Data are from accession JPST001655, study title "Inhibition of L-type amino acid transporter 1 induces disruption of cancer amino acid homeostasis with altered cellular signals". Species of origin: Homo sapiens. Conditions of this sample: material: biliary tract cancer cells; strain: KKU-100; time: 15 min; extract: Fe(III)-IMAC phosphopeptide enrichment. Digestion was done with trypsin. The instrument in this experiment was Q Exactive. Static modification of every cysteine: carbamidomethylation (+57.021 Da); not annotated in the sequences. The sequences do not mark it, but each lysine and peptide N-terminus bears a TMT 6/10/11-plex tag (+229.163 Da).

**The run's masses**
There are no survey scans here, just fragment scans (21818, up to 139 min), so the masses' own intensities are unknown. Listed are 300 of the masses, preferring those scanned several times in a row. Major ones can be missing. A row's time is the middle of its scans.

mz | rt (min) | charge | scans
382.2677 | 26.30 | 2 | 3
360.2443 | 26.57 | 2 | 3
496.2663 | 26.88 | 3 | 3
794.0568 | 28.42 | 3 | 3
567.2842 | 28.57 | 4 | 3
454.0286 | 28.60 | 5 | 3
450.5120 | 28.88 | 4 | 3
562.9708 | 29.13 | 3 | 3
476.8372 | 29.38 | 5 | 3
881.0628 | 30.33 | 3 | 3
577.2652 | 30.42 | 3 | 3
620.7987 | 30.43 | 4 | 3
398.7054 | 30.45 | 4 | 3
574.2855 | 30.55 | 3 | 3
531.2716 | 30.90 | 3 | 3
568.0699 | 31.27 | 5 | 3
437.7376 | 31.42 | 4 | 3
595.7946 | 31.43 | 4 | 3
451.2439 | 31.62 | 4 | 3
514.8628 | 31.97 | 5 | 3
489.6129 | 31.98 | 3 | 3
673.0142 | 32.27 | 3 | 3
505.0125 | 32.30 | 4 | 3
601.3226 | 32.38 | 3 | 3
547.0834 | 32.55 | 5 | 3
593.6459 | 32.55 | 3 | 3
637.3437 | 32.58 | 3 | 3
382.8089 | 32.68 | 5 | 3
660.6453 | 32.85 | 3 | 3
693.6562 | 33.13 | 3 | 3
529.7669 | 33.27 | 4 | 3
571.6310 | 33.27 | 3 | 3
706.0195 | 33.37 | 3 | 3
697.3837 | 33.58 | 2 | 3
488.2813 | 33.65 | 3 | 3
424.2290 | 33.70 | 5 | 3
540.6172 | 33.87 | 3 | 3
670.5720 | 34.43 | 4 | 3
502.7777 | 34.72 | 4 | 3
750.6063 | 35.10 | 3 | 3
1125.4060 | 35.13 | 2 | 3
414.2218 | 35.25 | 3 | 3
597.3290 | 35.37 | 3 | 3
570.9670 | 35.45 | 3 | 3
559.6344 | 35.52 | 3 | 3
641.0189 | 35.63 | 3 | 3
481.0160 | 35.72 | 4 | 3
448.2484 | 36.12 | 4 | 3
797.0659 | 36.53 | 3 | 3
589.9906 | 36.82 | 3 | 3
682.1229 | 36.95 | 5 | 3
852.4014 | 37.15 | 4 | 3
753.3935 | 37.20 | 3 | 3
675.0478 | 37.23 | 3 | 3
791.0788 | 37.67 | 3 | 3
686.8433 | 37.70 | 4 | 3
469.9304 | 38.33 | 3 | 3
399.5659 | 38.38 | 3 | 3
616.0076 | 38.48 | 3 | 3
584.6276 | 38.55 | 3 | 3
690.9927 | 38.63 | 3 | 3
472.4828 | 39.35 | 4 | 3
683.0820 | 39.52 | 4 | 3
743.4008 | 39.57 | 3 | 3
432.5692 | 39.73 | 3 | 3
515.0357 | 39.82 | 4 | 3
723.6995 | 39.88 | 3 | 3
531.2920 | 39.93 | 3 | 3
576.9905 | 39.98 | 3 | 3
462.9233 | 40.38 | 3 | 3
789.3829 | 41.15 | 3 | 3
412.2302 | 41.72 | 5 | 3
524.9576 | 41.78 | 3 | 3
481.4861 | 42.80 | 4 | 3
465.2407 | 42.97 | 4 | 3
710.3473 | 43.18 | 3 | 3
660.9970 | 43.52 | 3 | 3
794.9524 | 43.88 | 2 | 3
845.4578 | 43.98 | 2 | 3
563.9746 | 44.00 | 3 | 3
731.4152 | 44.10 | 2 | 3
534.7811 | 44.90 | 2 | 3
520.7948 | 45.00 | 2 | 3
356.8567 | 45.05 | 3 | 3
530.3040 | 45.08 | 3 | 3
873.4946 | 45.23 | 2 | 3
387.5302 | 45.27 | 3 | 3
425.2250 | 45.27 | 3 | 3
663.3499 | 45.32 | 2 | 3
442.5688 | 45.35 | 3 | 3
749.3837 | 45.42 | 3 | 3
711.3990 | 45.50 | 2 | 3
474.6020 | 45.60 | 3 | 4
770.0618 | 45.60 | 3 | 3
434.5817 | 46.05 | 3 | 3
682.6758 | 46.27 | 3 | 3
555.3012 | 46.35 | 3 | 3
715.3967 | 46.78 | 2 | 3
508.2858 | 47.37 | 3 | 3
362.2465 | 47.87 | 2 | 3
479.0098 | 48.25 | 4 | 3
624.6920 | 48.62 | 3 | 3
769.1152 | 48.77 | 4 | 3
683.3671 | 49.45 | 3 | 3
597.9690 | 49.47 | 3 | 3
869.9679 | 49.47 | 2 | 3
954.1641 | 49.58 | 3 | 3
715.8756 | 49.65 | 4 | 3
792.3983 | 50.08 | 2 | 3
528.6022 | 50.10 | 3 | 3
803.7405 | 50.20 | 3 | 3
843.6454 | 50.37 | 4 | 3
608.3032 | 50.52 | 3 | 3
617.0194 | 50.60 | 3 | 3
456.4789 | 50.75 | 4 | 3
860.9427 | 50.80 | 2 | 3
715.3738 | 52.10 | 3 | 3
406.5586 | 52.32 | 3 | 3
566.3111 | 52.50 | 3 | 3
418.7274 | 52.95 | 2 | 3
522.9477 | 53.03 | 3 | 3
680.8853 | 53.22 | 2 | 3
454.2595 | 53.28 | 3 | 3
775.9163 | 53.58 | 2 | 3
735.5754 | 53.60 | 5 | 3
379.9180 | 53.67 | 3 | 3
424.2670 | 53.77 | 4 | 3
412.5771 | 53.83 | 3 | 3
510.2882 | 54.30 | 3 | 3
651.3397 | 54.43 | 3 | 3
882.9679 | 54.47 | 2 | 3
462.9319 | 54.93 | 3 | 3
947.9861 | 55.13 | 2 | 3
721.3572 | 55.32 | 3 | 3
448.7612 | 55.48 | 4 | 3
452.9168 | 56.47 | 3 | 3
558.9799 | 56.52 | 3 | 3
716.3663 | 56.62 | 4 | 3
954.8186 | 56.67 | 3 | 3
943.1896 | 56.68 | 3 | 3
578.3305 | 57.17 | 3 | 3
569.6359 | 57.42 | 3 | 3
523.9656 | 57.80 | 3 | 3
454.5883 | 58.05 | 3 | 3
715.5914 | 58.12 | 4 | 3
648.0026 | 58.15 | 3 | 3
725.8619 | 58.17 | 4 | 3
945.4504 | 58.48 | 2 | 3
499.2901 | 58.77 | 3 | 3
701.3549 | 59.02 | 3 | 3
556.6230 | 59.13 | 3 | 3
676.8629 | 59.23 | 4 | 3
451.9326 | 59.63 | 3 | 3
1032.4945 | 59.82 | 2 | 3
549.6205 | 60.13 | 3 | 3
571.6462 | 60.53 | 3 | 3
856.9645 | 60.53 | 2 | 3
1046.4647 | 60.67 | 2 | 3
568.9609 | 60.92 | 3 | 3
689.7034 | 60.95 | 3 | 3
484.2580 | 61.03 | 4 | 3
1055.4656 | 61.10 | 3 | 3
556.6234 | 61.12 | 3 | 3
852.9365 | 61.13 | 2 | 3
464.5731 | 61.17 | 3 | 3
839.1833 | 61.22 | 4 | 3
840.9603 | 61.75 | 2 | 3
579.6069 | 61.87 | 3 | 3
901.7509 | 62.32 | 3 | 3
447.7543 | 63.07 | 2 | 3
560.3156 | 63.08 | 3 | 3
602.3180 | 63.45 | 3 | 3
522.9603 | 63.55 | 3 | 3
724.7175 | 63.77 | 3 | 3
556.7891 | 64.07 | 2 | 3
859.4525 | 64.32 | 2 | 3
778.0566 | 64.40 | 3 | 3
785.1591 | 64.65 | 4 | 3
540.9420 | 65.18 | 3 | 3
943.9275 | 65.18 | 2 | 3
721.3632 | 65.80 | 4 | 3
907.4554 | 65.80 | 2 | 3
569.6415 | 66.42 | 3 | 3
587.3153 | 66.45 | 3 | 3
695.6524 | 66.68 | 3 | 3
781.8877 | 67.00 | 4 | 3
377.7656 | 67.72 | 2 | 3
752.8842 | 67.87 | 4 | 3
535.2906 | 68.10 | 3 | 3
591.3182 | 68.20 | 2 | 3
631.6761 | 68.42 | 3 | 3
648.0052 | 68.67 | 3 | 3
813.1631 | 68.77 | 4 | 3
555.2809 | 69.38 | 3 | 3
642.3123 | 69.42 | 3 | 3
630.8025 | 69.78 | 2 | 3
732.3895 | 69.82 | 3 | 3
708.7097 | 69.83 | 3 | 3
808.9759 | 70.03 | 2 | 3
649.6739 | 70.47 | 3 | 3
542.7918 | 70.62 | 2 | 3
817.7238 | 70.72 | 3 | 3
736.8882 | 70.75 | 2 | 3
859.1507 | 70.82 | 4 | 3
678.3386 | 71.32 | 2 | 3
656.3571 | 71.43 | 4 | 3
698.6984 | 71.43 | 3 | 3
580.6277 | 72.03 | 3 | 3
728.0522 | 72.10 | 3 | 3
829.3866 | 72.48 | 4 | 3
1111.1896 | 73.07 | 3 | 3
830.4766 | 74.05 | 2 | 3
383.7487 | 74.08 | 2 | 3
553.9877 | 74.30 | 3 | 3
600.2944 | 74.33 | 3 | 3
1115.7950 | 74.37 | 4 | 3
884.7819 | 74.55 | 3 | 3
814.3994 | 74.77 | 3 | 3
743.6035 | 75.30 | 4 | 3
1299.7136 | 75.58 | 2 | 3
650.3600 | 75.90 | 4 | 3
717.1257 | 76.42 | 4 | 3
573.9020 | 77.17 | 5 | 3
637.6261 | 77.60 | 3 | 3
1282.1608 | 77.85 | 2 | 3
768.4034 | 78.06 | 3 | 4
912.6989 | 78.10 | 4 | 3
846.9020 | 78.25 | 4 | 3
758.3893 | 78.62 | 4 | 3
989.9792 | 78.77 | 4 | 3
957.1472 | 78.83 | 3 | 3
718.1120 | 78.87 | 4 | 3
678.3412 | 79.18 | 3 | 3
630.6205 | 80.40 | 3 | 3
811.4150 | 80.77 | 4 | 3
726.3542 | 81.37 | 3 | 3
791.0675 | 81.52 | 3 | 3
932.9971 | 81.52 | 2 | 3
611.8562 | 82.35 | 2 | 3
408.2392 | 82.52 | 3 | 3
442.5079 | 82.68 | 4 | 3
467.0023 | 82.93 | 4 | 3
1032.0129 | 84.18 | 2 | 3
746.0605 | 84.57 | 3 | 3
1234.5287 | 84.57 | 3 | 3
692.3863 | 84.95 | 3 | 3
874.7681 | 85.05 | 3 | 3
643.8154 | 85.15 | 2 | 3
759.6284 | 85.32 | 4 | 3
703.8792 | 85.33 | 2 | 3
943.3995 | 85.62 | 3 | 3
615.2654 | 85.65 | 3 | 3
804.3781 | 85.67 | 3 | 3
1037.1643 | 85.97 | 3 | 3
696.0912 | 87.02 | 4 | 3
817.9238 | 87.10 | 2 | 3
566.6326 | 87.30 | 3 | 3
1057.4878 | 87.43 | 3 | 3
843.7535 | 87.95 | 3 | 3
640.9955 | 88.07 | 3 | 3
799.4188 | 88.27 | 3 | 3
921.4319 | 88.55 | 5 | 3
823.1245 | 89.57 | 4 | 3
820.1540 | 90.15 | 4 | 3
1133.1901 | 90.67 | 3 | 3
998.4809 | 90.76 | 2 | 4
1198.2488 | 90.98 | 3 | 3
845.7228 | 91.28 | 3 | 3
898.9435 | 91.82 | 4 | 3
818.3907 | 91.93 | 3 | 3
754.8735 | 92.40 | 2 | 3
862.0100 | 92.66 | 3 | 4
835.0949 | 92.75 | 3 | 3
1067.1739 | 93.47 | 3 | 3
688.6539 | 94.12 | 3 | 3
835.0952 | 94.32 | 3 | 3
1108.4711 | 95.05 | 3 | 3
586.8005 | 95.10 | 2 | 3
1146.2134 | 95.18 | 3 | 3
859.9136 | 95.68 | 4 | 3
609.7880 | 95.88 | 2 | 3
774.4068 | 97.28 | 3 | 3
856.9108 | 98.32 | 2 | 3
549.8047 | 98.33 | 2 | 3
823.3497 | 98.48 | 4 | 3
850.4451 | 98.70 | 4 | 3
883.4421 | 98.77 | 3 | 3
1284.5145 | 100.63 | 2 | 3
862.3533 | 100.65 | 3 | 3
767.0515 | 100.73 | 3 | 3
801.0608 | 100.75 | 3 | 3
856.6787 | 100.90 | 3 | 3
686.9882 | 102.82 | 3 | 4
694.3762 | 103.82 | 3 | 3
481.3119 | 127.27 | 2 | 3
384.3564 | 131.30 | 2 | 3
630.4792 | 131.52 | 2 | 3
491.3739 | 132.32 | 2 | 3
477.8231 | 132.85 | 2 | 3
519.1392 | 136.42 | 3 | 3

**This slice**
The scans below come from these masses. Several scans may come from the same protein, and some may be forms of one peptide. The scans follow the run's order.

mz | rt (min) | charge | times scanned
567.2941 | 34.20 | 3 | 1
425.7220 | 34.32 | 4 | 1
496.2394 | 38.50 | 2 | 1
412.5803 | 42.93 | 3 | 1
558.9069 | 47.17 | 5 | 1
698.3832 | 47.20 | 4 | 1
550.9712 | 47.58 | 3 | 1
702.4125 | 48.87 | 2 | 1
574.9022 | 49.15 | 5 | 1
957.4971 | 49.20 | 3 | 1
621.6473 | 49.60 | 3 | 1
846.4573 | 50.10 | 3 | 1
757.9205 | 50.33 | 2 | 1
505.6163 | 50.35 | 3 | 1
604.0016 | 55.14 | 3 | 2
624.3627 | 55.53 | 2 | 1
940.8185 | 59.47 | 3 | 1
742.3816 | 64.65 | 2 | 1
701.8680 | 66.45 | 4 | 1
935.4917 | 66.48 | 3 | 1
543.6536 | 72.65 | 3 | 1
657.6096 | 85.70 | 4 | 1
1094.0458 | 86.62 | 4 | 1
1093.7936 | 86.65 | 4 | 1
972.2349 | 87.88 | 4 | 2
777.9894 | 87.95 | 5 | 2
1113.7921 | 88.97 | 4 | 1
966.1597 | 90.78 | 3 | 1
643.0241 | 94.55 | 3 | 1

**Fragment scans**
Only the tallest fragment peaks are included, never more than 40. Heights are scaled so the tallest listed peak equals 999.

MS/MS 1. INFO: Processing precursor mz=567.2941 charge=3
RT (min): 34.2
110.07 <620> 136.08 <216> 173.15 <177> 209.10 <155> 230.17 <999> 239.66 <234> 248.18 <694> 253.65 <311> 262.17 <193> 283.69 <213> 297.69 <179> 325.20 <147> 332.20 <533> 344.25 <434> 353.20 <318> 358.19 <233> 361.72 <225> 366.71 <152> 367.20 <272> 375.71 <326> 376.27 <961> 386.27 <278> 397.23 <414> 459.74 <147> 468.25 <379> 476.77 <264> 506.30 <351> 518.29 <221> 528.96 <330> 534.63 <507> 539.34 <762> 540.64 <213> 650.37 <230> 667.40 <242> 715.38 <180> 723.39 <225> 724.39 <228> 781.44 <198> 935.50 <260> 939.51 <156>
Leading candidate: RHAS[Phospho]SANQYK
Match probability: 0.98
From: Actin filament-associated protein 1-like 1 (AFAP1L1, Q8TED9)
Annotation: 110.07 H immonium, 136.08 Y immonium, 209.10 internal-HA, 230.17 intact tag, 253.65 b2-NH3^2+, 262.17 b2^2+, 297.69 b3^2+, 332.20 b4-H3PO4^2+, 375.71 b5-H3PO4^2+, 376.27 y1, 386.27 b1, 468.25 b7-H3PO4^2+, 506.30 b2-NH3, 534.63 prec-H3PO4^3+, 539.34 y2, 650.37 y3-NH3, 667.40 y3, 781.44 y4, 935.50 b7-H3PO4, 939.51 y6

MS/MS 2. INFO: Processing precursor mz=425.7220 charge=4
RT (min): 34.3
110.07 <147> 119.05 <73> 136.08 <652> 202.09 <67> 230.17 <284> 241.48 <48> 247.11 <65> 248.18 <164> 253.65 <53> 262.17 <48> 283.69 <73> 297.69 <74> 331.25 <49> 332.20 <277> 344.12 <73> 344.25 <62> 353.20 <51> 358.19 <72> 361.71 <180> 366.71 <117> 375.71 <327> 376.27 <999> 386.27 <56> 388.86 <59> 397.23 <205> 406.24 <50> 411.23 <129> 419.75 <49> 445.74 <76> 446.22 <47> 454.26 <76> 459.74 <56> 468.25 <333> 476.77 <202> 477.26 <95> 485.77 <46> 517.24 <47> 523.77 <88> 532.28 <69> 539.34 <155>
The same neutral mass as scan 1, in a different charge state and at about the same time. Shared peaks include that scan's b1, b2^2+, b3^2+, y1 and y2.
Leading candidate: RHAS[Phospho]SANQYK
Match probability: 0.85
Also possible: RHASS[Phospho]ANQYK (0.10)
Localization is not certain.
From: Actin filament-associated protein 1-like 1 (AFAP1L1, Q8TED9)
Annotation for the leading candidate: 110.07 H immonium, 136.08 Y immonium, 230.17 intact tag, 253.65 b2-NH3^2+, 262.17 b2^2+, 297.69 b3^2+, 332.20 b4-H3PO4^2+, 375.71 b5-H3PO4^2+, 376.27 y1, 386.27 b1, 411.23 b6-H3PO4^2+, 468.25 b7-H3PO4^2+, 517.24 b7^2+, 532.28 b8-H3PO4^2+, 539.34 y2

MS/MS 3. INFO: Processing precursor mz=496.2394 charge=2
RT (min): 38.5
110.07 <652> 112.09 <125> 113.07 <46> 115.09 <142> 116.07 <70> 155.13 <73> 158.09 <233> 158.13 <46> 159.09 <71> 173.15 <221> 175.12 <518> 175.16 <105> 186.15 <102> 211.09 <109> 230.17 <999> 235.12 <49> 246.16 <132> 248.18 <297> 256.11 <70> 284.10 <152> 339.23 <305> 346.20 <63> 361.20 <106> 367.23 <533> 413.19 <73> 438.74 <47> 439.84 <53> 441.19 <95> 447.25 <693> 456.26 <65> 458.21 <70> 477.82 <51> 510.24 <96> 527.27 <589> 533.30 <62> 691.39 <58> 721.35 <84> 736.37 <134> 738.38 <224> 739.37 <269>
Leading candidate: none found

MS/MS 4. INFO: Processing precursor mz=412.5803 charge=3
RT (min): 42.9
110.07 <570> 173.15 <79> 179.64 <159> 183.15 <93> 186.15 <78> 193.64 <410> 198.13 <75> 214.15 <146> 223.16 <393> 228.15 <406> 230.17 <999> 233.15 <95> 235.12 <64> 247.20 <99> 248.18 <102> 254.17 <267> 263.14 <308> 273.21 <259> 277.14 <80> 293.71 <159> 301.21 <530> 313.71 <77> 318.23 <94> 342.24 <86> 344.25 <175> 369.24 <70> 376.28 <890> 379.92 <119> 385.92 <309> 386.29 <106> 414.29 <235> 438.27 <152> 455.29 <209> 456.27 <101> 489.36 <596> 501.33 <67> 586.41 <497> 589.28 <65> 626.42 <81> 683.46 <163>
Leading candidate: M[Oxidation]AAMPLK
Match probability: 0.35
Also possible: MAAM[Oxidation]PLK (0.10); none of these (0.55)
Localization is not certain.
From: Zinc finger protein 19 (ZNF19, P17023), if the peptide is right
Annotation for the leading candidate: 230.17 intact tag, 293.71 y3^2+, 376.28 y1, 489.36 y2, 586.41 y3

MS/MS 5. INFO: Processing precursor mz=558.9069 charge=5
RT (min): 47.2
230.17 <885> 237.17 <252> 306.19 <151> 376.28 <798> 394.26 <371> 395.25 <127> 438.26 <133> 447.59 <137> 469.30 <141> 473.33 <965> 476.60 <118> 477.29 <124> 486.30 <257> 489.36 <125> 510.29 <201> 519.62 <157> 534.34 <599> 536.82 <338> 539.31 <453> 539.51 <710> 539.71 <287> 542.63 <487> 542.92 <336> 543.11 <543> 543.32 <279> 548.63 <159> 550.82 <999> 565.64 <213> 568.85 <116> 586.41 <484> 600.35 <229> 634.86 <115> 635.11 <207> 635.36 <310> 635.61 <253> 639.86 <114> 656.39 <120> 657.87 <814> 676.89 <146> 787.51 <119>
Leading candidate: RPNKQEESES[Phospho]PVERPLK
Match probability: 0.85
Also possible: none of these (0.15)
From: SRSF protein kinase 1 (SRPK1, Q96SB4)
Annotation: 230.17 intact tag, 376.28 y1, 447.59 b7^3+, 469.30 b4-NH3^2+, 476.60 b8^3+, 489.36 y2, 519.62 b9^3+, 534.34 y7^2+, 539.31 prec-H3PO4^5+, 539.51 prec-H3PO4^5+ iso1, 539.71 prec-H3PO4^5+ iso2, 568.85 y8-H3PO4^2+, 586.41 y3, 676.89 y10-H3PO4^2+

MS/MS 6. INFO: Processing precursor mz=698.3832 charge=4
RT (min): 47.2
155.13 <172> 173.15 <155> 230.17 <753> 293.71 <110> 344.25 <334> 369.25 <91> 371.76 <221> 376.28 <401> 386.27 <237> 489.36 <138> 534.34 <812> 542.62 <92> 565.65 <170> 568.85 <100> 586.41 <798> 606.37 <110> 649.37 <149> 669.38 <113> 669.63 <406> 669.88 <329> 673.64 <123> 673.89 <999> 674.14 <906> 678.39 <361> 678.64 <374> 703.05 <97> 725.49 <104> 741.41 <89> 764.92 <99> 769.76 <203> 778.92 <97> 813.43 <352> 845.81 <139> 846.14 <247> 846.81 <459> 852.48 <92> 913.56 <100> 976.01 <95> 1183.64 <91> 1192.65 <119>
Same neutral mass as scan 5, at another charge and at about the same time. Recurring here: that scan's y1, y2, y3 and y7^2+.
Leading candidate: RPNKQEESES[Phospho]PVERPLK
Match probability: 0.99
From: SRSF protein kinase 1 (SRPK1, Q96SB4)
Annotation: 230.17 intact tag, 293.71 y3^2+, 371.76 y4^2+, 376.28 y1, 386.27 b1, 489.36 y2, 534.34 y7^2+, 568.85 y8-H3PO4^2+, 586.41 y3, 606.37 b6^2+, 673.89 prec-H3PO4^4+, 674.14 prec-H3PO4^4+ iso1, 725.49 y4-NH3, 741.41 y11-H3PO4^2+, 778.92 b9^2+, 813.43 b10-H3PO4^2+, 976.01 b13-H3PO4^2+

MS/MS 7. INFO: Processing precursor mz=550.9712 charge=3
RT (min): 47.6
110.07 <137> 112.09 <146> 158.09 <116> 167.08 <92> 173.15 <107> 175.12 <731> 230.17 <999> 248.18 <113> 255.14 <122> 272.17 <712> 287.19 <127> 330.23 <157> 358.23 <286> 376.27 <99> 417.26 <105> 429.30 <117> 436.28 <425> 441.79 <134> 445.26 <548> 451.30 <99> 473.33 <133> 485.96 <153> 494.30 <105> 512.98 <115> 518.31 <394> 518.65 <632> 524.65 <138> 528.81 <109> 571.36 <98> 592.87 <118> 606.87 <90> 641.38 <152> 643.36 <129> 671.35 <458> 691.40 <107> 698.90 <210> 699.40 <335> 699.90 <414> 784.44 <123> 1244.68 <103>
Leading candidate: GASPELAKS[Phospho]PR
Match probability: 0.99
From: Actin filament-associated protein 1-like 1 (AFAP1L1, Q8TED9)
Annotation: 112.09 R-NH3 immonium, 158.09 y1-NH3, 175.12 y1, 230.17 intact tag, 255.14 y2-NH3, 272.17 y2, 287.19 b1, 330.23 a2, 358.23 b2, 417.26 a3, 429.30 internal-AK, 441.79 y6-H3PO4^2+, 445.26 b3, 518.31 prec-H3PO4^3+, 518.65 prec-H3PO4^3+ iso1, 606.87 b8^2+, 641.38 b9-H3PO4^2+, 643.36 a5, 671.35 b5, 784.44 b6

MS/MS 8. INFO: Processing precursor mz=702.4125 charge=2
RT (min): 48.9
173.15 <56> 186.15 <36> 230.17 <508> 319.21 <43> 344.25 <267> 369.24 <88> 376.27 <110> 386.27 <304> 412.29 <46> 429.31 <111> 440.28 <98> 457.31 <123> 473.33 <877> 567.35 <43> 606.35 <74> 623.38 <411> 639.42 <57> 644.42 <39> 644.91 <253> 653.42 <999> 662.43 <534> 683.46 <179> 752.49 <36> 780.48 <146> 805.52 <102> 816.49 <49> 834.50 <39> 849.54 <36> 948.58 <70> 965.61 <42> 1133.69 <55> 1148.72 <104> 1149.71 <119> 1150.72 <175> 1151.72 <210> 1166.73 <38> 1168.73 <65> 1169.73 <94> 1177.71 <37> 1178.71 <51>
Leading candidate: RAPS[Phospho]PLPK
Match probability: 0.99
From: Ubiquitin-associated domain-containing protein 1 (UBAC1, Q9BSL1)
Annotation: 230.17 intact tag, 376.27 y1, 386.27 b1, 429.31 a2, 440.28 b2-NH3, 457.31 b2, 473.33 y2, 623.38 b4-H3PO4, 653.42 prec-H3PO4^2+, 683.46 y4, 752.49 y5-H3PO4, 849.54 y6-H3PO4

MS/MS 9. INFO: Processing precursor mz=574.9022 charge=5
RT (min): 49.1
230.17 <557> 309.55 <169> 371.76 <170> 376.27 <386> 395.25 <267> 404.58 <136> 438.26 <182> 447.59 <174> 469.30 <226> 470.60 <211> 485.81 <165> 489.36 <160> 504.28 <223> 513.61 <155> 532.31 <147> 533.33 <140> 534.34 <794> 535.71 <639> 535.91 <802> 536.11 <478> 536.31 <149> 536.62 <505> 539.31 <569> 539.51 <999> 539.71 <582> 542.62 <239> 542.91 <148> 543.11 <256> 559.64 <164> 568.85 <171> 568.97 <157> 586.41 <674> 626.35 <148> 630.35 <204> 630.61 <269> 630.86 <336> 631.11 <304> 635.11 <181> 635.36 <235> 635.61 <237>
Compared with scan 6, this peptide measures about 79.97 Da heavier. The peaks in common include scan 6's y1, y2, y3, y4^2+ and y7^2+.
Leading candidate: RPNKQEES[Phospho]ES[Phospho]PVERPLK
Match probability: 0.99
From: SRSF protein kinase 1 (SRPK1, Q96SB4)
Annotation: 230.17 intact tag, 371.76 y4^2+, 376.27 y1, 404.58 b6^3+, 447.59 b7^3+, 469.30 b4-NH3^2+, 485.81 y6^2+, 489.36 y2, 533.33 b5-NH3^2+, 534.34 y7^2+, 568.85 y8-H3PO4^2+, 586.41 y3

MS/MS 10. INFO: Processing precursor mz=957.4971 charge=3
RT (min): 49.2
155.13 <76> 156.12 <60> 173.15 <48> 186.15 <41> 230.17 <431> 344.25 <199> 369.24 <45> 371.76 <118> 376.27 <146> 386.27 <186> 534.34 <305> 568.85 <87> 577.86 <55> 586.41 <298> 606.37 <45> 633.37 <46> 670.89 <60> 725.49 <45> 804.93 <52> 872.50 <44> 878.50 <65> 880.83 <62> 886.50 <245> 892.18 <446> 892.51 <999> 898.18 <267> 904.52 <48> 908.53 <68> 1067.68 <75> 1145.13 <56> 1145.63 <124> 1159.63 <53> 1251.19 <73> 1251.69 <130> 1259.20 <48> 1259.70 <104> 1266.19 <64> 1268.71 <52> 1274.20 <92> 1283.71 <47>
Same neutral mass as scan 9, in a different charge state and at about the same time. Shared peaks include that scan's y1, y3, y4^2+ and y7^2+.
Leading candidate: RPNKQEES[Phospho]ES[Phospho]PVERPLK
Match probability: 0.99
From: SRSF protein kinase 1 (SRPK1, Q96SB4)
Annotation: 230.17 intact tag, 371.76 y4^2+, 376.27 y1, 386.27 b1, 534.34 y7^2+, 568.85 y8-H3PO4^2+, 586.41 y3, 606.37 b6^2+, 633.37 y9-H3PO4^2+, 670.89 b7^2+, 725.49 y4-NH3, 1067.68 y7

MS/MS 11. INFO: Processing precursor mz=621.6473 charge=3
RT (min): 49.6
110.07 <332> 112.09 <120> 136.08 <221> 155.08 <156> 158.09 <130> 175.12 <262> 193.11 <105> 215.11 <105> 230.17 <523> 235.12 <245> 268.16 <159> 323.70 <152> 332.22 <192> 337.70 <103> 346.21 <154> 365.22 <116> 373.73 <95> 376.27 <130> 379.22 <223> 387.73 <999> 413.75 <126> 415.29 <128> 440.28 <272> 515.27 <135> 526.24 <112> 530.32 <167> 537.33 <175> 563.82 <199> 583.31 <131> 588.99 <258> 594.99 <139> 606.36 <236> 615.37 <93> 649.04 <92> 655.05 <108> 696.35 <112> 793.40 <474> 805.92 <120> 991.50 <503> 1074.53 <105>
Leading candidate: unassigned

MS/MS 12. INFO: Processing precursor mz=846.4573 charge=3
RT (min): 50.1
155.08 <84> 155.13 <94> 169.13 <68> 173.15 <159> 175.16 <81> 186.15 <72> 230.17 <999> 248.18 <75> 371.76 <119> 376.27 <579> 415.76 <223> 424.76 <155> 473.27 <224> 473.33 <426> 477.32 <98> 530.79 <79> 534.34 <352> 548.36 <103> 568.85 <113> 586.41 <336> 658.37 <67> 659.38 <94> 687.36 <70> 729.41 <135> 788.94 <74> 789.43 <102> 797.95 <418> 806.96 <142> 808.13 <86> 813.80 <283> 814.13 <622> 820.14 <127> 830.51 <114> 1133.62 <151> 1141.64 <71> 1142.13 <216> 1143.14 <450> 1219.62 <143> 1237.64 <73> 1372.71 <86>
Against scan 5, this peptide measures about 253.15 Da lighter. Shared peaks include scan 5's y1, y3 and y7^2+.
Leading candidate: NKQEESES[Phospho]PVERPLK
Match probability: 0.80
Also possible: none of these (0.20)
From: SRSF protein kinase 1 (SRPK1, Q96SB4), if the peptide is right
Annotation: 230.17 intact tag, 371.76 y4^2+, 376.27 y1, 534.34 y7^2+, 568.85 y8-H3PO4^2+, 586.41 y3, 813.80 prec-H3PO4^3+, 814.13 prec-H3PO4^3+ iso1, 1372.71 b8-H3PO4

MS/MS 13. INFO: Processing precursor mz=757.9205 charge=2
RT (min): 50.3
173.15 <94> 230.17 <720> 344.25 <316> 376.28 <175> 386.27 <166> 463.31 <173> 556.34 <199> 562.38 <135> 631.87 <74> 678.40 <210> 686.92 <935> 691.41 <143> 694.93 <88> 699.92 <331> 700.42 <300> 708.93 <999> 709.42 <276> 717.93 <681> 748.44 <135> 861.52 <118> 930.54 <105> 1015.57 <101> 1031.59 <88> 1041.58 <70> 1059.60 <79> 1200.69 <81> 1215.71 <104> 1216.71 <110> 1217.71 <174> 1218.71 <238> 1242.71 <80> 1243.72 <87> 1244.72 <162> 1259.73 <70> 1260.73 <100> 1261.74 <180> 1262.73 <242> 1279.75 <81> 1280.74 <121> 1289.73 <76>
Leading candidate: RTS[Phospho]LGEVSK
Match probability: 0.95
Also possible: RT[Phospho]SLGEVSK (0.05)
Localization is not certain.
From: Isoform 3 of Neurabin-1 (PPP1R9A, Q9ULJ8-3) (or a close relative)
Annotation for the leading candidate: 230.17 intact tag, 376.28 y1, 386.27 b1, 463.31 y2, 556.34 b3-H3PO4, 562.38 y3, 691.41 y4, 708.93 prec-H3PO4^2+, 748.44 y5, 861.52 y6, 930.54 y7-H3PO4, 1031.59 y8-H3PO4, 1041.58 b8-H3PO4

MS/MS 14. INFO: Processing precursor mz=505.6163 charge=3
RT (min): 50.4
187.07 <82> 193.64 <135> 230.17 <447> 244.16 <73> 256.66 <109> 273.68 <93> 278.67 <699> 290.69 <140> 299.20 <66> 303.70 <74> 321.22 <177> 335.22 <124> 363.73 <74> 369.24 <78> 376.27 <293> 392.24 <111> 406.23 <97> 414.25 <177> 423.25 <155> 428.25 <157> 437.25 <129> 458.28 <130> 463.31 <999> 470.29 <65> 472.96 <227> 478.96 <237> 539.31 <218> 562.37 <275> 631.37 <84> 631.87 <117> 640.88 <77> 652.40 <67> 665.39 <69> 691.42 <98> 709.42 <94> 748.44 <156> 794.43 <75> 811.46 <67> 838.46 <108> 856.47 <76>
The same neutral mass as scan 13, in a different charge state and at about the same time. The peaks in common include that scan's y1, y2, y3, y4 and y5.
Leading candidate: RTS[Phospho]LGEVSK
Match probability: 0.98
From: Isoform 3 of Neurabin-1 (PPP1R9A, Q9ULJ8-3) (or a close relative)
Annotation: 187.07 internal-GE, 193.64 b1^2+, 230.17 intact tag, 244.16 b2^2+, 278.67 b3-H3PO4^2+, 335.22 b4-H3PO4^2+, 363.73 b5-H3PO4^2+, 376.27 y1, 428.25 b6-H3PO4^2+, 463.31 y2, 470.29 b2-NH3, 472.96 prec-H3PO4^3+, 562.37 y3, 691.42 y4, 748.44 y5

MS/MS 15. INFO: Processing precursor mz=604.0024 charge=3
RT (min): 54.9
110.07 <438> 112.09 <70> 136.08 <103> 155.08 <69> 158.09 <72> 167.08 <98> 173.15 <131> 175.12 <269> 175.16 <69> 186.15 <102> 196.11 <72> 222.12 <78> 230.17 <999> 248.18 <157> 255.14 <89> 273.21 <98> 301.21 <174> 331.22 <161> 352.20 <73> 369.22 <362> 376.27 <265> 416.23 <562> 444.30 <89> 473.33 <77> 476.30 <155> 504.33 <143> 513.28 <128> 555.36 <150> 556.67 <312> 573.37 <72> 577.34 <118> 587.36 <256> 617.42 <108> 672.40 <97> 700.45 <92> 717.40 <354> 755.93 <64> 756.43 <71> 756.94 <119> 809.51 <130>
Leading candidate: TLTGDVKTS[Phospho]PPR
Match probability: 0.90
Also possible: TLTGDVKT[Phospho]SPPR (0.10)
Localization is not certain.
From: AKT-interacting protein (AKTIP, Q9H8T0)
Annotation for the leading candidate: 112.09 R-NH3 immonium, 158.09 y1-NH3, 175.12 y1, 230.17 intact tag, 255.14 y2-NH3, 331.22 b1, 352.20 y3-NH3, 369.22 y3, 444.30 b2, 587.36 b7^2+, 672.40 b9-H3PO4^2+, 717.40 b5

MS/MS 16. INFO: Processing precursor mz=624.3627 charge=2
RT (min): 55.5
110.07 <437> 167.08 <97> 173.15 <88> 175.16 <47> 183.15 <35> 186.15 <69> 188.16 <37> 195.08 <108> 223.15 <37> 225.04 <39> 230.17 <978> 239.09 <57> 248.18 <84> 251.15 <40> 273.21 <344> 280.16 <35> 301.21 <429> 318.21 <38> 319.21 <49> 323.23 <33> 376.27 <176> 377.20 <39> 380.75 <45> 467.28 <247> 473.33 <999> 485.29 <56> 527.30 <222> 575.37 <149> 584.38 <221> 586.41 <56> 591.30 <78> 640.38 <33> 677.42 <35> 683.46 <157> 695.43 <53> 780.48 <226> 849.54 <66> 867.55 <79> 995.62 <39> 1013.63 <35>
Against scan 8, this peptide measures about 156.10 Da lighter. Recurring here: that scan's y1, y2 and y4. Shifted by that mass: that scan's b2 to 301.21 (b1 here).
Leading candidate: APS[Phospho]PLPK
Match probability: 0.99
From: Ubiquitin-associated domain-containing protein 1 (UBAC1, Q9BSL1)
Annotation: 230.17 intact tag, 273.21 a1, 301.21 b1, 376.27 y1, 467.28 b3-H3PO4, 473.33 y2, 575.37 prec-H3PO4^2+, 586.41 y3, 677.42 b5-H3PO4, 683.46 y4, 849.54 y6-H3PO4

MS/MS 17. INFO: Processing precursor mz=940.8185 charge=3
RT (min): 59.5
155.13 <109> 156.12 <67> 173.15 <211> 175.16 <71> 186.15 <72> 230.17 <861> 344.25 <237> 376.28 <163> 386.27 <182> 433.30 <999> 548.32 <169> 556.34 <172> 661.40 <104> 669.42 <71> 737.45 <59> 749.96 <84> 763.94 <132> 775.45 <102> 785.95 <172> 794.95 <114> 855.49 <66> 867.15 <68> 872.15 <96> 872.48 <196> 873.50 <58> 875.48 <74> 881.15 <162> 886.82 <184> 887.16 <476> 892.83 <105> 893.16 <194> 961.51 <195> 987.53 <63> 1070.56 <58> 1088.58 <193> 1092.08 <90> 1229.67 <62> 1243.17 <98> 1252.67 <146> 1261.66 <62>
Leading candidate: RTSLGEVSKGDT[Phospho]M[Oxidation]ENLDGK
Match probability: 0.65
Also possible: RTSLGEVS[Phospho]KGDTM[Oxidation]ENLDGK (0.25)
Localization is not certain.
From: Isoform 3 of Neurabin-1 (PPP1R9A, Q9ULJ8-3) (or a close relative)
Annotation for the leading candidate: 230.17 intact tag, 376.28 y1, 386.27 b1, 433.30 y2, 548.32 y3, 556.34 b3-H2O, 661.40 y4, 669.42 b4-H2O, 737.45 b10^2+, 775.45 y5, 785.95 b11-H2O^2+, 794.95 b11^2+, 855.49 b6-H2O, 873.50 b6, 987.53 y7-CH4SO

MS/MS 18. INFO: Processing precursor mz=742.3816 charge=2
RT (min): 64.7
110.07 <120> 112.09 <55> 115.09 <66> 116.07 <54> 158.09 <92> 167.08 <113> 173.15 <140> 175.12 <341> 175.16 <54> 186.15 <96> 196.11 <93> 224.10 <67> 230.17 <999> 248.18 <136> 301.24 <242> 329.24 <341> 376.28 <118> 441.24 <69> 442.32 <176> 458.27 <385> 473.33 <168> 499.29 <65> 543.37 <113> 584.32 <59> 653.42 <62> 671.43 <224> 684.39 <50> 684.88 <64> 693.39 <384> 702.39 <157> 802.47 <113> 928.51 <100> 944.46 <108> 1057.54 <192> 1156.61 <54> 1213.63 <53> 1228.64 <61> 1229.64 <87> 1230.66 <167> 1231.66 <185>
Leading candidate: VLTQMGS[Phospho]PSVR
Match probability: 0.99
From: Mothers against decapentaplegic homolog 2 (SMAD2, Q15796)
Annotation: 112.09 R-NH3 immonium, 158.09 y1-NH3, 175.12 y1, 230.17 intact tag, 301.24 a1, 329.24 b1, 441.24 y4-NH3, 442.32 b2, 458.27 y4, 543.37 b3, 584.32 y6-H3PO4, 653.42 b4-H2O, 671.43 b4, 693.39 prec-H3PO4^2+, 802.47 b5, 928.51 b7-H3PO4, 944.46 y9-H3PO4, 1057.54 y10-H3PO4

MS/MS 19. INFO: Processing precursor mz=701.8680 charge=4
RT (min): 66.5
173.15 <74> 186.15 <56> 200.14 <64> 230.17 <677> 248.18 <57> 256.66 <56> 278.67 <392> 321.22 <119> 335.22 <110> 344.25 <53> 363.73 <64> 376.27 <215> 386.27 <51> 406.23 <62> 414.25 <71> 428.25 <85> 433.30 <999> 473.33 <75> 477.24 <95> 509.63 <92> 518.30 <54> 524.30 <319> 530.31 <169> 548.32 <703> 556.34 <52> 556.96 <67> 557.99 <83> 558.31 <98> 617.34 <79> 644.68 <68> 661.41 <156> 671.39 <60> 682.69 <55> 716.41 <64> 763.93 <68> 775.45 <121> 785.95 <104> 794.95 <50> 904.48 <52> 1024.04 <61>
Leading candidate: RTS[Phospho]LGEVSKGDTMENLDGK
Match probability: 0.80
Also possible: RT[Phospho]SLGEVSKGDTMENLDGK (0.15)
Localization is not certain.
From: Isoform 3 of Neurabin-1 (PPP1R9A, Q9ULJ8-3) (or a close relative)
Annotation for the leading candidate: 230.17 intact tag, 278.67 b3-H3PO4^2+, 335.22 b4-H3PO4^2+, 363.73 b5-H3PO4^2+, 376.27 y1, 386.27 b1, 428.25 b6-H3PO4^2+, 433.30 y2, 477.24 b6^2+, 530.31 y3-H2O, 548.32 y3, 556.34 b3-H3PO4, 556.96 b11^3+, 617.34 internal-SKGD, 661.41 y4, 775.45 y5, 785.95 b11-H3PO4^2+

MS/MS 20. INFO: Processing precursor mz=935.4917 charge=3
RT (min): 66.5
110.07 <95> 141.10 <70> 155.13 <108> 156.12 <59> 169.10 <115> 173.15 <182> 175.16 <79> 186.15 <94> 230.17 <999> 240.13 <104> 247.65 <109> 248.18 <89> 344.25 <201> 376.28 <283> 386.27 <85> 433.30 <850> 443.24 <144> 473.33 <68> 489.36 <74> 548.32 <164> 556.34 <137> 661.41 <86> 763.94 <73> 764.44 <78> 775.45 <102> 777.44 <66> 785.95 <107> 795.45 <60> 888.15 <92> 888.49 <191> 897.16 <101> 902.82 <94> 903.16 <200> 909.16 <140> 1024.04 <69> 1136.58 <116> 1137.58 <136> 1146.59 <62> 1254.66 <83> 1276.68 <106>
Leading candidate: RTS[Phospho]LGEVSKGDTMENLDGK
Match probability: 0.40
Also possible: RTSLGEVS[Phospho]KGDTMENLDGK (0.40); RT[Phospho]SLGEVSKGDTMENLDGK (0.15)
Localization is not certain.
From: Isoform 3 of Neurabin-1 (PPP1R9A, Q9ULJ8-3) (or a close relative)
Annotation for the leading candidate: 230.17 intact tag, 376.28 y1, 386.27 b1, 433.30 y2, 548.32 y3, 556.34 b3-H3PO4, 661.41 y4, 775.45 y5, 785.95 b11-H3PO4^2+, 902.82 prec-H3PO4^3+, 903.16 prec-H3PO4^3+ iso1, 1136.58 y8, 1137.58 b17-H3PO4^2+

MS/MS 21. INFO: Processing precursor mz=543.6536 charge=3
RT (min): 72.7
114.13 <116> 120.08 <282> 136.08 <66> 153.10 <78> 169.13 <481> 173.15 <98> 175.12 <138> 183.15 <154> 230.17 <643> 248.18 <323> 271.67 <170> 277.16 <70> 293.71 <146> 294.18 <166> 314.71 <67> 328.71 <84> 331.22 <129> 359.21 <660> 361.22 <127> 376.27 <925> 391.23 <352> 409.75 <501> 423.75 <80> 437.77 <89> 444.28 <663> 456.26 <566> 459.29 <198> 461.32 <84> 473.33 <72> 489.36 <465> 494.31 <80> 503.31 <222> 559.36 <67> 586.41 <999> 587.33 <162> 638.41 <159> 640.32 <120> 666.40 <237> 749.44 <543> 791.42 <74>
Leading candidate: EPPLT[Phospho]PVPLK
Match probability: 0.99
From: DNA polymerase alpha catalytic subunit (POLA1, P09884)
Annotation: 230.17 intact tag, 293.71 y3^2+, 294.18 internal-PVP, 331.22 a1, 359.21 b1, 376.27 y1, 456.26 b2, 489.36 y2, 586.41 y3, 638.41 a4, 666.40 b4, 749.44 b5-H3PO4

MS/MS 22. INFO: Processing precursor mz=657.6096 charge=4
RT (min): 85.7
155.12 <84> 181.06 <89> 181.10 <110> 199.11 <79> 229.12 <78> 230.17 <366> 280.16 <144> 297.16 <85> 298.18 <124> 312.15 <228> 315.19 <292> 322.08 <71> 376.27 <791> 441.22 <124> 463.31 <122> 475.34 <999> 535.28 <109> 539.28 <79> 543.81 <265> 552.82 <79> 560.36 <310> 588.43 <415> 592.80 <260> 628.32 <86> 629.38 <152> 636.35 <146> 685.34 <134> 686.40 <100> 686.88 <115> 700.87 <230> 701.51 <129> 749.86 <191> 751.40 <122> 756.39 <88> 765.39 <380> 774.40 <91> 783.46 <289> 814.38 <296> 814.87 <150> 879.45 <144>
Leading candidate: ES[Phospho]SKVDANEEVEALIVK
Match probability: 0.55
Also possible: ESS[Phospho]KVDANEEVEALIVK (0.45)
Localization is not certain.
From: Multidrug resistance-associated protein 1 (ABCC1, P33527)
Annotation for the leading candidate: 229.12 internal-EV, 230.17 intact tag, 376.27 y1, 475.34 y2, 535.28 b5^2+, 543.81 b6-H3PO4^2+, 588.43 y3, 592.80 b6^2+, 628.32 b7^2+, 636.35 b8-H3PO4^2+, 685.34 b8^2+, 700.87 b9-H3PO4^2+, 701.51 y4, 749.86 b9^2+, 765.39 b10-H3PO4^2+, 814.38 b10^2+, 879.45 b12-H3PO4^2+

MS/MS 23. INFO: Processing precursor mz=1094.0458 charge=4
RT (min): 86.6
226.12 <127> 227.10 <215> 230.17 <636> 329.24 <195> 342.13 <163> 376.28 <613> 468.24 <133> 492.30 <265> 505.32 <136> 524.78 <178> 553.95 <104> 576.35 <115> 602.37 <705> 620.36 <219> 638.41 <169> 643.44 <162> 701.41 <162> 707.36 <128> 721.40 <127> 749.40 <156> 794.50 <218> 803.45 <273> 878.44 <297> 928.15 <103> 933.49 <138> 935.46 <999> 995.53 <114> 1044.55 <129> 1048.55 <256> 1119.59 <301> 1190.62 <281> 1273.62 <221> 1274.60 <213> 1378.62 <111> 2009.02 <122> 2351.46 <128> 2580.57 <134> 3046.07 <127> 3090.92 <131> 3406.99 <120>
Leading candidate: VYQEEGLAAVCTPALRPPS[Phospho]PGPVLSQAPEDEGGSPEK selected as M+2
Match probability: 0.45
Also possible: VYQEEGLAAVCT[Phospho]PALRPPSPGPVLSQAPEDEGGSPEK selected as M+2 (0.30); VYQEEGLAAVCTPALRPPSPGPVLS[Phospho]QAPEDEGGSPEK selected as M+2 (0.15); none of these (0.10)
Localization is not certain.
From: Sterol regulatory element-binding protein cleavage-activating protein (SCAP, Q12770)
Annotation for the leading candidate: 227.10 internal-PE, 230.17 intact tag, 329.24 b1, 342.13 internal-PED, 376.28 y1, 492.30 b2, 505.32 y2, 602.37 y3, 620.36 b3, 721.40 a4, 749.40 b4, 803.45 y6, 878.44 b5, 935.46 b6, 1048.55 b7, 1119.59 b8, 1190.62 b9, 1273.62 y10

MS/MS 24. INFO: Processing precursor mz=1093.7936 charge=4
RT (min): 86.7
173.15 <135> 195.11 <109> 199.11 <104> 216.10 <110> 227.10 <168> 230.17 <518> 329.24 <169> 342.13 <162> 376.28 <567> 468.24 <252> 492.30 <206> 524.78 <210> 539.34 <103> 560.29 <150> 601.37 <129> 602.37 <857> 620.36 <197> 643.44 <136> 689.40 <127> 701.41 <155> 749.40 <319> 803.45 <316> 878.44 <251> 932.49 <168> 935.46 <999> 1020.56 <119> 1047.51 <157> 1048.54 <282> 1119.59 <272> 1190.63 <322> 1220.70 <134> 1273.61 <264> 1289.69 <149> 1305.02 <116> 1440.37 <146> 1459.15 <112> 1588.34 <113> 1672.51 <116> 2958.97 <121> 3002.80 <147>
Leading candidate: VYQEEGLAAVCTPALRPPS[Phospho]PGPVLSQAPEDEGGSPEK selected as M+1
Match probability: 0.45
Also possible: VYQEEGLAAVCT[Phospho]PALRPPSPGPVLSQAPEDEGGSPEK selected as M+1 (0.30); VYQEEGLAAVCTPALRPPSPGPVLS[Phospho]QAPEDEGGSPEK selected as M+1 (0.15); none of these (0.10)
Localization is not certain.
From: Sterol regulatory element-binding protein cleavage-activating protein (SCAP, Q12770)
Annotation for the leading candidate: 195.11 internal-PP, 199.11 internal-TP, 216.10 internal-SQ, 227.10 internal-PE, 230.17 intact tag, 329.24 b1, 342.13 internal-PED, 376.28 y1, 492.30 b2, 602.37 y3, 620.36 b3, 689.40 y4, 749.40 b4, 803.45 y6, 878.44 b5, 932.49 y7, 935.46 b6, 1020.56 a7, 1047.51 y8, 1048.54 b7, 1119.59 b8, 1190.63 b9, 1273.61 y10, 1289.69 b10

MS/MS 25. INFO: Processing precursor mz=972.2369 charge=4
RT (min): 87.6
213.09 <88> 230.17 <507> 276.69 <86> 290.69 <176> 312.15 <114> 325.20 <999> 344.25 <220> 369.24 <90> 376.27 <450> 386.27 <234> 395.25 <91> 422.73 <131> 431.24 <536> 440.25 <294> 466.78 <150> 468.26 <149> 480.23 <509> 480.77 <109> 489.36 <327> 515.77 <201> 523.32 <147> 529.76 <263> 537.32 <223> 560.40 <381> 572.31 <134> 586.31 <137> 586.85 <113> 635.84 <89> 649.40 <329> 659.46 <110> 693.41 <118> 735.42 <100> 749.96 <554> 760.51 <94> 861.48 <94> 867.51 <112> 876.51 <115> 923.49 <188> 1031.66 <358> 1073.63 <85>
Leading candidate: TLADDLQTSSTEEEVPCCGYLNVLVNQGWK selected as M+1
Match probability: 0.50
Also possible: CMYPGGQGDYAGFPGCGLLRLHSTYRHDLK selected as M+1 (0.15); TLADDLQTSSTEEEVPCCGYLN[Deamidated]VLVNQGWK (0.05); none of these (0.30)
From: Actin filament-associated protein 1-like 1 (AFAP1L1, Q8TED9), if the peptide is right
Annotation for the leading candidate: 230.17 intact tag, 376.27 y1, 422.73 y5-NH3^2+, 431.24 y5^2+, 480.77 y6^2+, 537.32 y7^2+, 586.85 y8^2+, 861.48 y5, 1073.63 y7

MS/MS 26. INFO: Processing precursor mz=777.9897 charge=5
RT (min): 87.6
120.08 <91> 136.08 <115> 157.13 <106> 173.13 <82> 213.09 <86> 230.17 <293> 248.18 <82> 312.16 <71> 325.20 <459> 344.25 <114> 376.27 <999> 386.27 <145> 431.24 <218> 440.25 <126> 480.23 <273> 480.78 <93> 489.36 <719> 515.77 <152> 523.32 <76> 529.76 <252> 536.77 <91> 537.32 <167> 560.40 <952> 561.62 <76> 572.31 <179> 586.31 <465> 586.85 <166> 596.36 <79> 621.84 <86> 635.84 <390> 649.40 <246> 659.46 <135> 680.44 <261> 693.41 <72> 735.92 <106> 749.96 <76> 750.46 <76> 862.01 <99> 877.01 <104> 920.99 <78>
Leading candidate: TLADDLQTSSTEEEVPCCGYLNVLVNQGWK selected as M+1
Match probability: 0.50
Also possible: PSSLRISPSLGASGGASNWDSYSDHFTIETCK (0.10); TLADDLQTSSTEEEVPCCGYLN[Deamidated]VLVNQGWK (0.05); none of these (0.35)
From: Actin filament-associated protein 1-like 1 (AFAP1L1, Q8TED9), if the peptide is right
Annotation for the leading candidate: 136.08 Y immonium, 230.17 intact tag, 376.27 y1, 431.24 y5^2+, 480.78 y6^2+, 537.32 y7^2+, 586.85 y8^2+

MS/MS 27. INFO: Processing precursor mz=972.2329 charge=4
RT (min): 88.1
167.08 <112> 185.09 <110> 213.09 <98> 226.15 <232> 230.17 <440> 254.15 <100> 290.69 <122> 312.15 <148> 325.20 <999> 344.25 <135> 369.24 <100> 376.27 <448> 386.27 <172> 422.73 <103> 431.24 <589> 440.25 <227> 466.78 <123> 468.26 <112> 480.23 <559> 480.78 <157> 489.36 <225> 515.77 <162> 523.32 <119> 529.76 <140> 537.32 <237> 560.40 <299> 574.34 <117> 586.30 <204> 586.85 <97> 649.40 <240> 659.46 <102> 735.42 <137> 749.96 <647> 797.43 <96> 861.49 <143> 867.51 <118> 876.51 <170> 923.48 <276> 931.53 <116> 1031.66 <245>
Leading candidate: TLADDLQTSSTEEEVPCCGYLNVLVNQGWK selected as M+1
Match probability: 0.45
Also possible: PRPSSPAVTSLASPPLCFGSFLSCVCQTFSRSR (0.15); TLADDLQTSSTEEEVPCCGYLN[Deamidated]VLVNQGWK (0.10); none of these (0.30)
From: Actin filament-associated protein 1-like 1 (AFAP1L1, Q8TED9), if the peptide is right
Annotation for the leading candidate: 230.17 intact tag, 376.27 y1, 422.73 y5-NH3^2+, 431.24 y5^2+, 480.78 y6^2+, 537.32 y7^2+, 586.85 y8^2+

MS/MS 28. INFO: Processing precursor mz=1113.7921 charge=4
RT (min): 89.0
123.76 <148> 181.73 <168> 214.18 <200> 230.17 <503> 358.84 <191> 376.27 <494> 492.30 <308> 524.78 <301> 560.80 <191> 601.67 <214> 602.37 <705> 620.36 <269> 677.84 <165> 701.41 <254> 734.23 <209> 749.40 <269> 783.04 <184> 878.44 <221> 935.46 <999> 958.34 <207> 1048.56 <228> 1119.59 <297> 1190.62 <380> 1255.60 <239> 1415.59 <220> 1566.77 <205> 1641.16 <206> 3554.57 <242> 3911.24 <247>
Leading candidate: VYQEEGLAAVCTPALRPPS[Phospho]PGPVLSQAPEDEGGS[Phospho]PEK selected as M+1
Match probability: 0.45
Also possible: VYQEEGLAAVCT[Phospho]PALRPPSPGPVLSQAPEDEGGS[Phospho]PEK selected as M+1 (0.30); VYQEEGLAAVCTPALRPPSPGPVLS[Phospho]QAPEDEGGS[Phospho]PEK selected as M+1 (0.10); none of these (0.15)
Localization is not certain.
From: Sterol regulatory element-binding protein cleavage-activating protein (SCAP, Q12770)
Annotation for the leading candidate: 230.17 intact tag, 376.27 y1, 492.30 b2, 602.37 y3, 620.36 b3, 749.40 b4, 878.44 b5, 935.46 b6, 1048.56 b7, 1119.59 b8, 1190.62 b9, 1255.60 y10-H3PO4

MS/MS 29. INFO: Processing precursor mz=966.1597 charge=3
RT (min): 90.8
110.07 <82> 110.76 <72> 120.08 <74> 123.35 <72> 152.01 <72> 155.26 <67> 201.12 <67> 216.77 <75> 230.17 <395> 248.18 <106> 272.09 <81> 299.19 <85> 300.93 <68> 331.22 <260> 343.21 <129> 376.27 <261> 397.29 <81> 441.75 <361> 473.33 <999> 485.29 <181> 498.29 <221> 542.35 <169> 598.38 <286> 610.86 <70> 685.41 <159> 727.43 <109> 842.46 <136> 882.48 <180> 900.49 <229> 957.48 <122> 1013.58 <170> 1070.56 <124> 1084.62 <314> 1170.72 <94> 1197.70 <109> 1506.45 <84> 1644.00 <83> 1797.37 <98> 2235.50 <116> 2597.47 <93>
Leading candidate: TPGLSQSLALSSDEILDDGQS[Phospho]PK
Match probability: 0.99
From: Isoform 3 of Neurabin-1 (PPP1R9A, Q9ULJ8-3) (or a close relative)
Annotation: 201.12 internal-LS, 230.17 intact tag, 331.22 b1, 376.27 y1, 473.33 y2, 485.29 b3, 542.35 y3-H3PO4, 598.38 b4, 685.41 b5, 727.43 y5-H3PO4, 842.46 y6-H3PO4, 882.48 b7-H2O, 900.49 b7, 957.48 y7-H3PO4, 1013.58 b8, 1070.56 y8-H3PO4, 1084.62 b9, 1197.70 b10

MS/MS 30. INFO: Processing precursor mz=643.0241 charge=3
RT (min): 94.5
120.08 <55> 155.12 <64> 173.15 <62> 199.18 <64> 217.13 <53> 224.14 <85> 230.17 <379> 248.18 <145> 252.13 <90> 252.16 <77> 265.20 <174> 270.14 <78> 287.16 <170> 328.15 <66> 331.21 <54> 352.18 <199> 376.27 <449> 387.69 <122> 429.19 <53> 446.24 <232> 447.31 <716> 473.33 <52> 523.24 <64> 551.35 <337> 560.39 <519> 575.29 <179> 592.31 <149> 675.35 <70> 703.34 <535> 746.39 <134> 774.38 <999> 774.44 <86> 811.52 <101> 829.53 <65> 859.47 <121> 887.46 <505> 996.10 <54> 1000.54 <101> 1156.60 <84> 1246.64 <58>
Leading candidate: TDEQALLS[Phospho]SILAK
Match probability: 0.60
Also possible: TDEQALLSS[Phospho]ILAK (0.40)
Localization is not certain.
From: Ragulator complex protein LAMTOR1 (LAMTOR1, Q6IAA8)
Annotation for the leading candidate: 230.17 intact tag, 331.21 b1, 376.27 y1, 446.24 b2, 447.31 y2, 560.39 y3, 575.29 b3, 703.34 b4, 746.39 a5, 774.38 b5, 829.53 y6-H3PO4, 859.47 a6, 887.46 b6, 1000.54 b7, 1156.60 b9-H3PO4

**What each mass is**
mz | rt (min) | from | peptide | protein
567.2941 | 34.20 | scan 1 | RHAS[Phospho]SANQYK | AFAP1L1
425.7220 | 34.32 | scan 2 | RHAS[Phospho]SANQYK (site uncertain) | AFAP1L1
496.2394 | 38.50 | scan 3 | unknown | -
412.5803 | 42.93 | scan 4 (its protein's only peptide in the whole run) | M[Oxidation]AAMPLK (only a guess) | ZNF19, if the peptide is right (rests on one peptide)
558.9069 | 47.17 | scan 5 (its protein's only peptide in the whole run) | RPNKQEESES[Phospho]PVERPLK | SRPK1 (rests on one peptide)
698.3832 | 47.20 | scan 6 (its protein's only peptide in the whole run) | RPNKQEESES[Phospho]PVERPLK | SRPK1 (rests on one peptide)
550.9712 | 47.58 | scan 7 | GASPELAKS[Phospho]PR | AFAP1L1
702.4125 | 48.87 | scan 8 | RAPS[Phospho]PLPK | UBAC1
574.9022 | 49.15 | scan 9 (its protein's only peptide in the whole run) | RPNKQEES[Phospho]ES[Phospho]PVERPLK | SRPK1 (rests on one peptide)
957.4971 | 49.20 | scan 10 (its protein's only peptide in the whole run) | RPNKQEES[Phospho]ES[Phospho]PVERPLK | SRPK1 (rests on one peptide)
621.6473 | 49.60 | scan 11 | unknown | -
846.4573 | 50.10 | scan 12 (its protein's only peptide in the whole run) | NKQEESES[Phospho]PVERPLK (uncertain) | SRPK1, if the peptide is right (rests on one peptide)
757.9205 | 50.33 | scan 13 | RTS[Phospho]LGEVSK (site uncertain) | PPP1R9A (or a close relative)
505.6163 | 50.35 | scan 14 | RTS[Phospho]LGEVSK | PPP1R9A (or a close relative)
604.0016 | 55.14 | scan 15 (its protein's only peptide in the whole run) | TLTGDVKTS[Phospho]PPR (site uncertain) | AKTIP (rests on one peptide)
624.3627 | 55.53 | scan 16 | APS[Phospho]PLPK | UBAC1
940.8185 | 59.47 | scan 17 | RTSLGEVSKGDT[Phospho]M[Oxidation]ENLDGK (site uncertain) | PPP1R9A (or a close relative)
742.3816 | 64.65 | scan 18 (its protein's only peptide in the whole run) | VLTQMGS[Phospho]PSVR | SMAD2 (rests on one peptide)
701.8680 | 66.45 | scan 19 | RTS[Phospho]LGEVSKGDTMENLDGK (site uncertain) | PPP1R9A (or a close relative)
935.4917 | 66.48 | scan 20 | RTS[Phospho]LGEVSKGDTMENLDGK (site uncertain) | PPP1R9A (or a close relative)
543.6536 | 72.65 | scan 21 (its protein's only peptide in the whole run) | EPPLT[Phospho]PVPLK | POLA1 (rests on one peptide)
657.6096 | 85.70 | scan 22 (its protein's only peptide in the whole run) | ES[Phospho]SKVDANEEVEALIVK (site uncertain) | ABCC1 (rests on one peptide)
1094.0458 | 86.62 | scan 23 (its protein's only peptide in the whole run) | VYQEEGLAAVCTPALRPPS[Phospho]PGPVLSQAPEDEGGSPEK selected as M+2 (site uncertain) | SCAP (rests on one peptide)
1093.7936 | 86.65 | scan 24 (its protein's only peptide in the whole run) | VYQEEGLAAVCTPALRPPS[Phospho]PGPVLSQAPEDEGGSPEK selected as M+1 (site uncertain) | SCAP (rests on one peptide)
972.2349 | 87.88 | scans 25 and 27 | TLADDLQTSSTEEEVPCCGYLNVLVNQGWK selected as M+1 (only a guess) | AFAP1L1, if the peptide is right
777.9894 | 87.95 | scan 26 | TLADDLQTSSTEEEVPCCGYLNVLVNQGWK selected as M+1 (only a guess) | AFAP1L1, if the peptide is right
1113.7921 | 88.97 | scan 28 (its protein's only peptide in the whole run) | VYQEEGLAAVCTPALRPPS[Phospho]PGPVLSQAPEDEGGS[Phospho]PEK selected as M+1 (site uncertain) | SCAP (rests on one peptide)
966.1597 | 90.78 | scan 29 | TPGLSQSLALSSDEILDDGQS[Phospho]PK | PPP1R9A (or a close relative)
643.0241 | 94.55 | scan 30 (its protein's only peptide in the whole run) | TDEQALLS[Phospho]SILAK (site uncertain) | LAMTOR1 (rests on one peptide)

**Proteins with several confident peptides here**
- Scans 1, 2 and 7: 2 peptides of Actin filament-associated protein 1-like 1 (AFAP1L1, Q8TED9). These scans cover residues 96-106 and 600-609 of its 768 residues. Scans 25, 26 and 27 may belong here too.
- Scans 8 and 16: 2 peptides of Ubiquitin-associated domain-containing protein 1 (UBAC1, Q9BSL1). These scans cover residues 95-102 of its 405 residues.
- Scans 13, 14, 17, 19, 20 and 29: 3 peptides of Isoform 3 of Neurabin-1 (PPP1R9A, Q9ULJ8-3). These scans cover residues 860-878 and 1230-1252 of its 1374 residues. Each could also come from a close relative.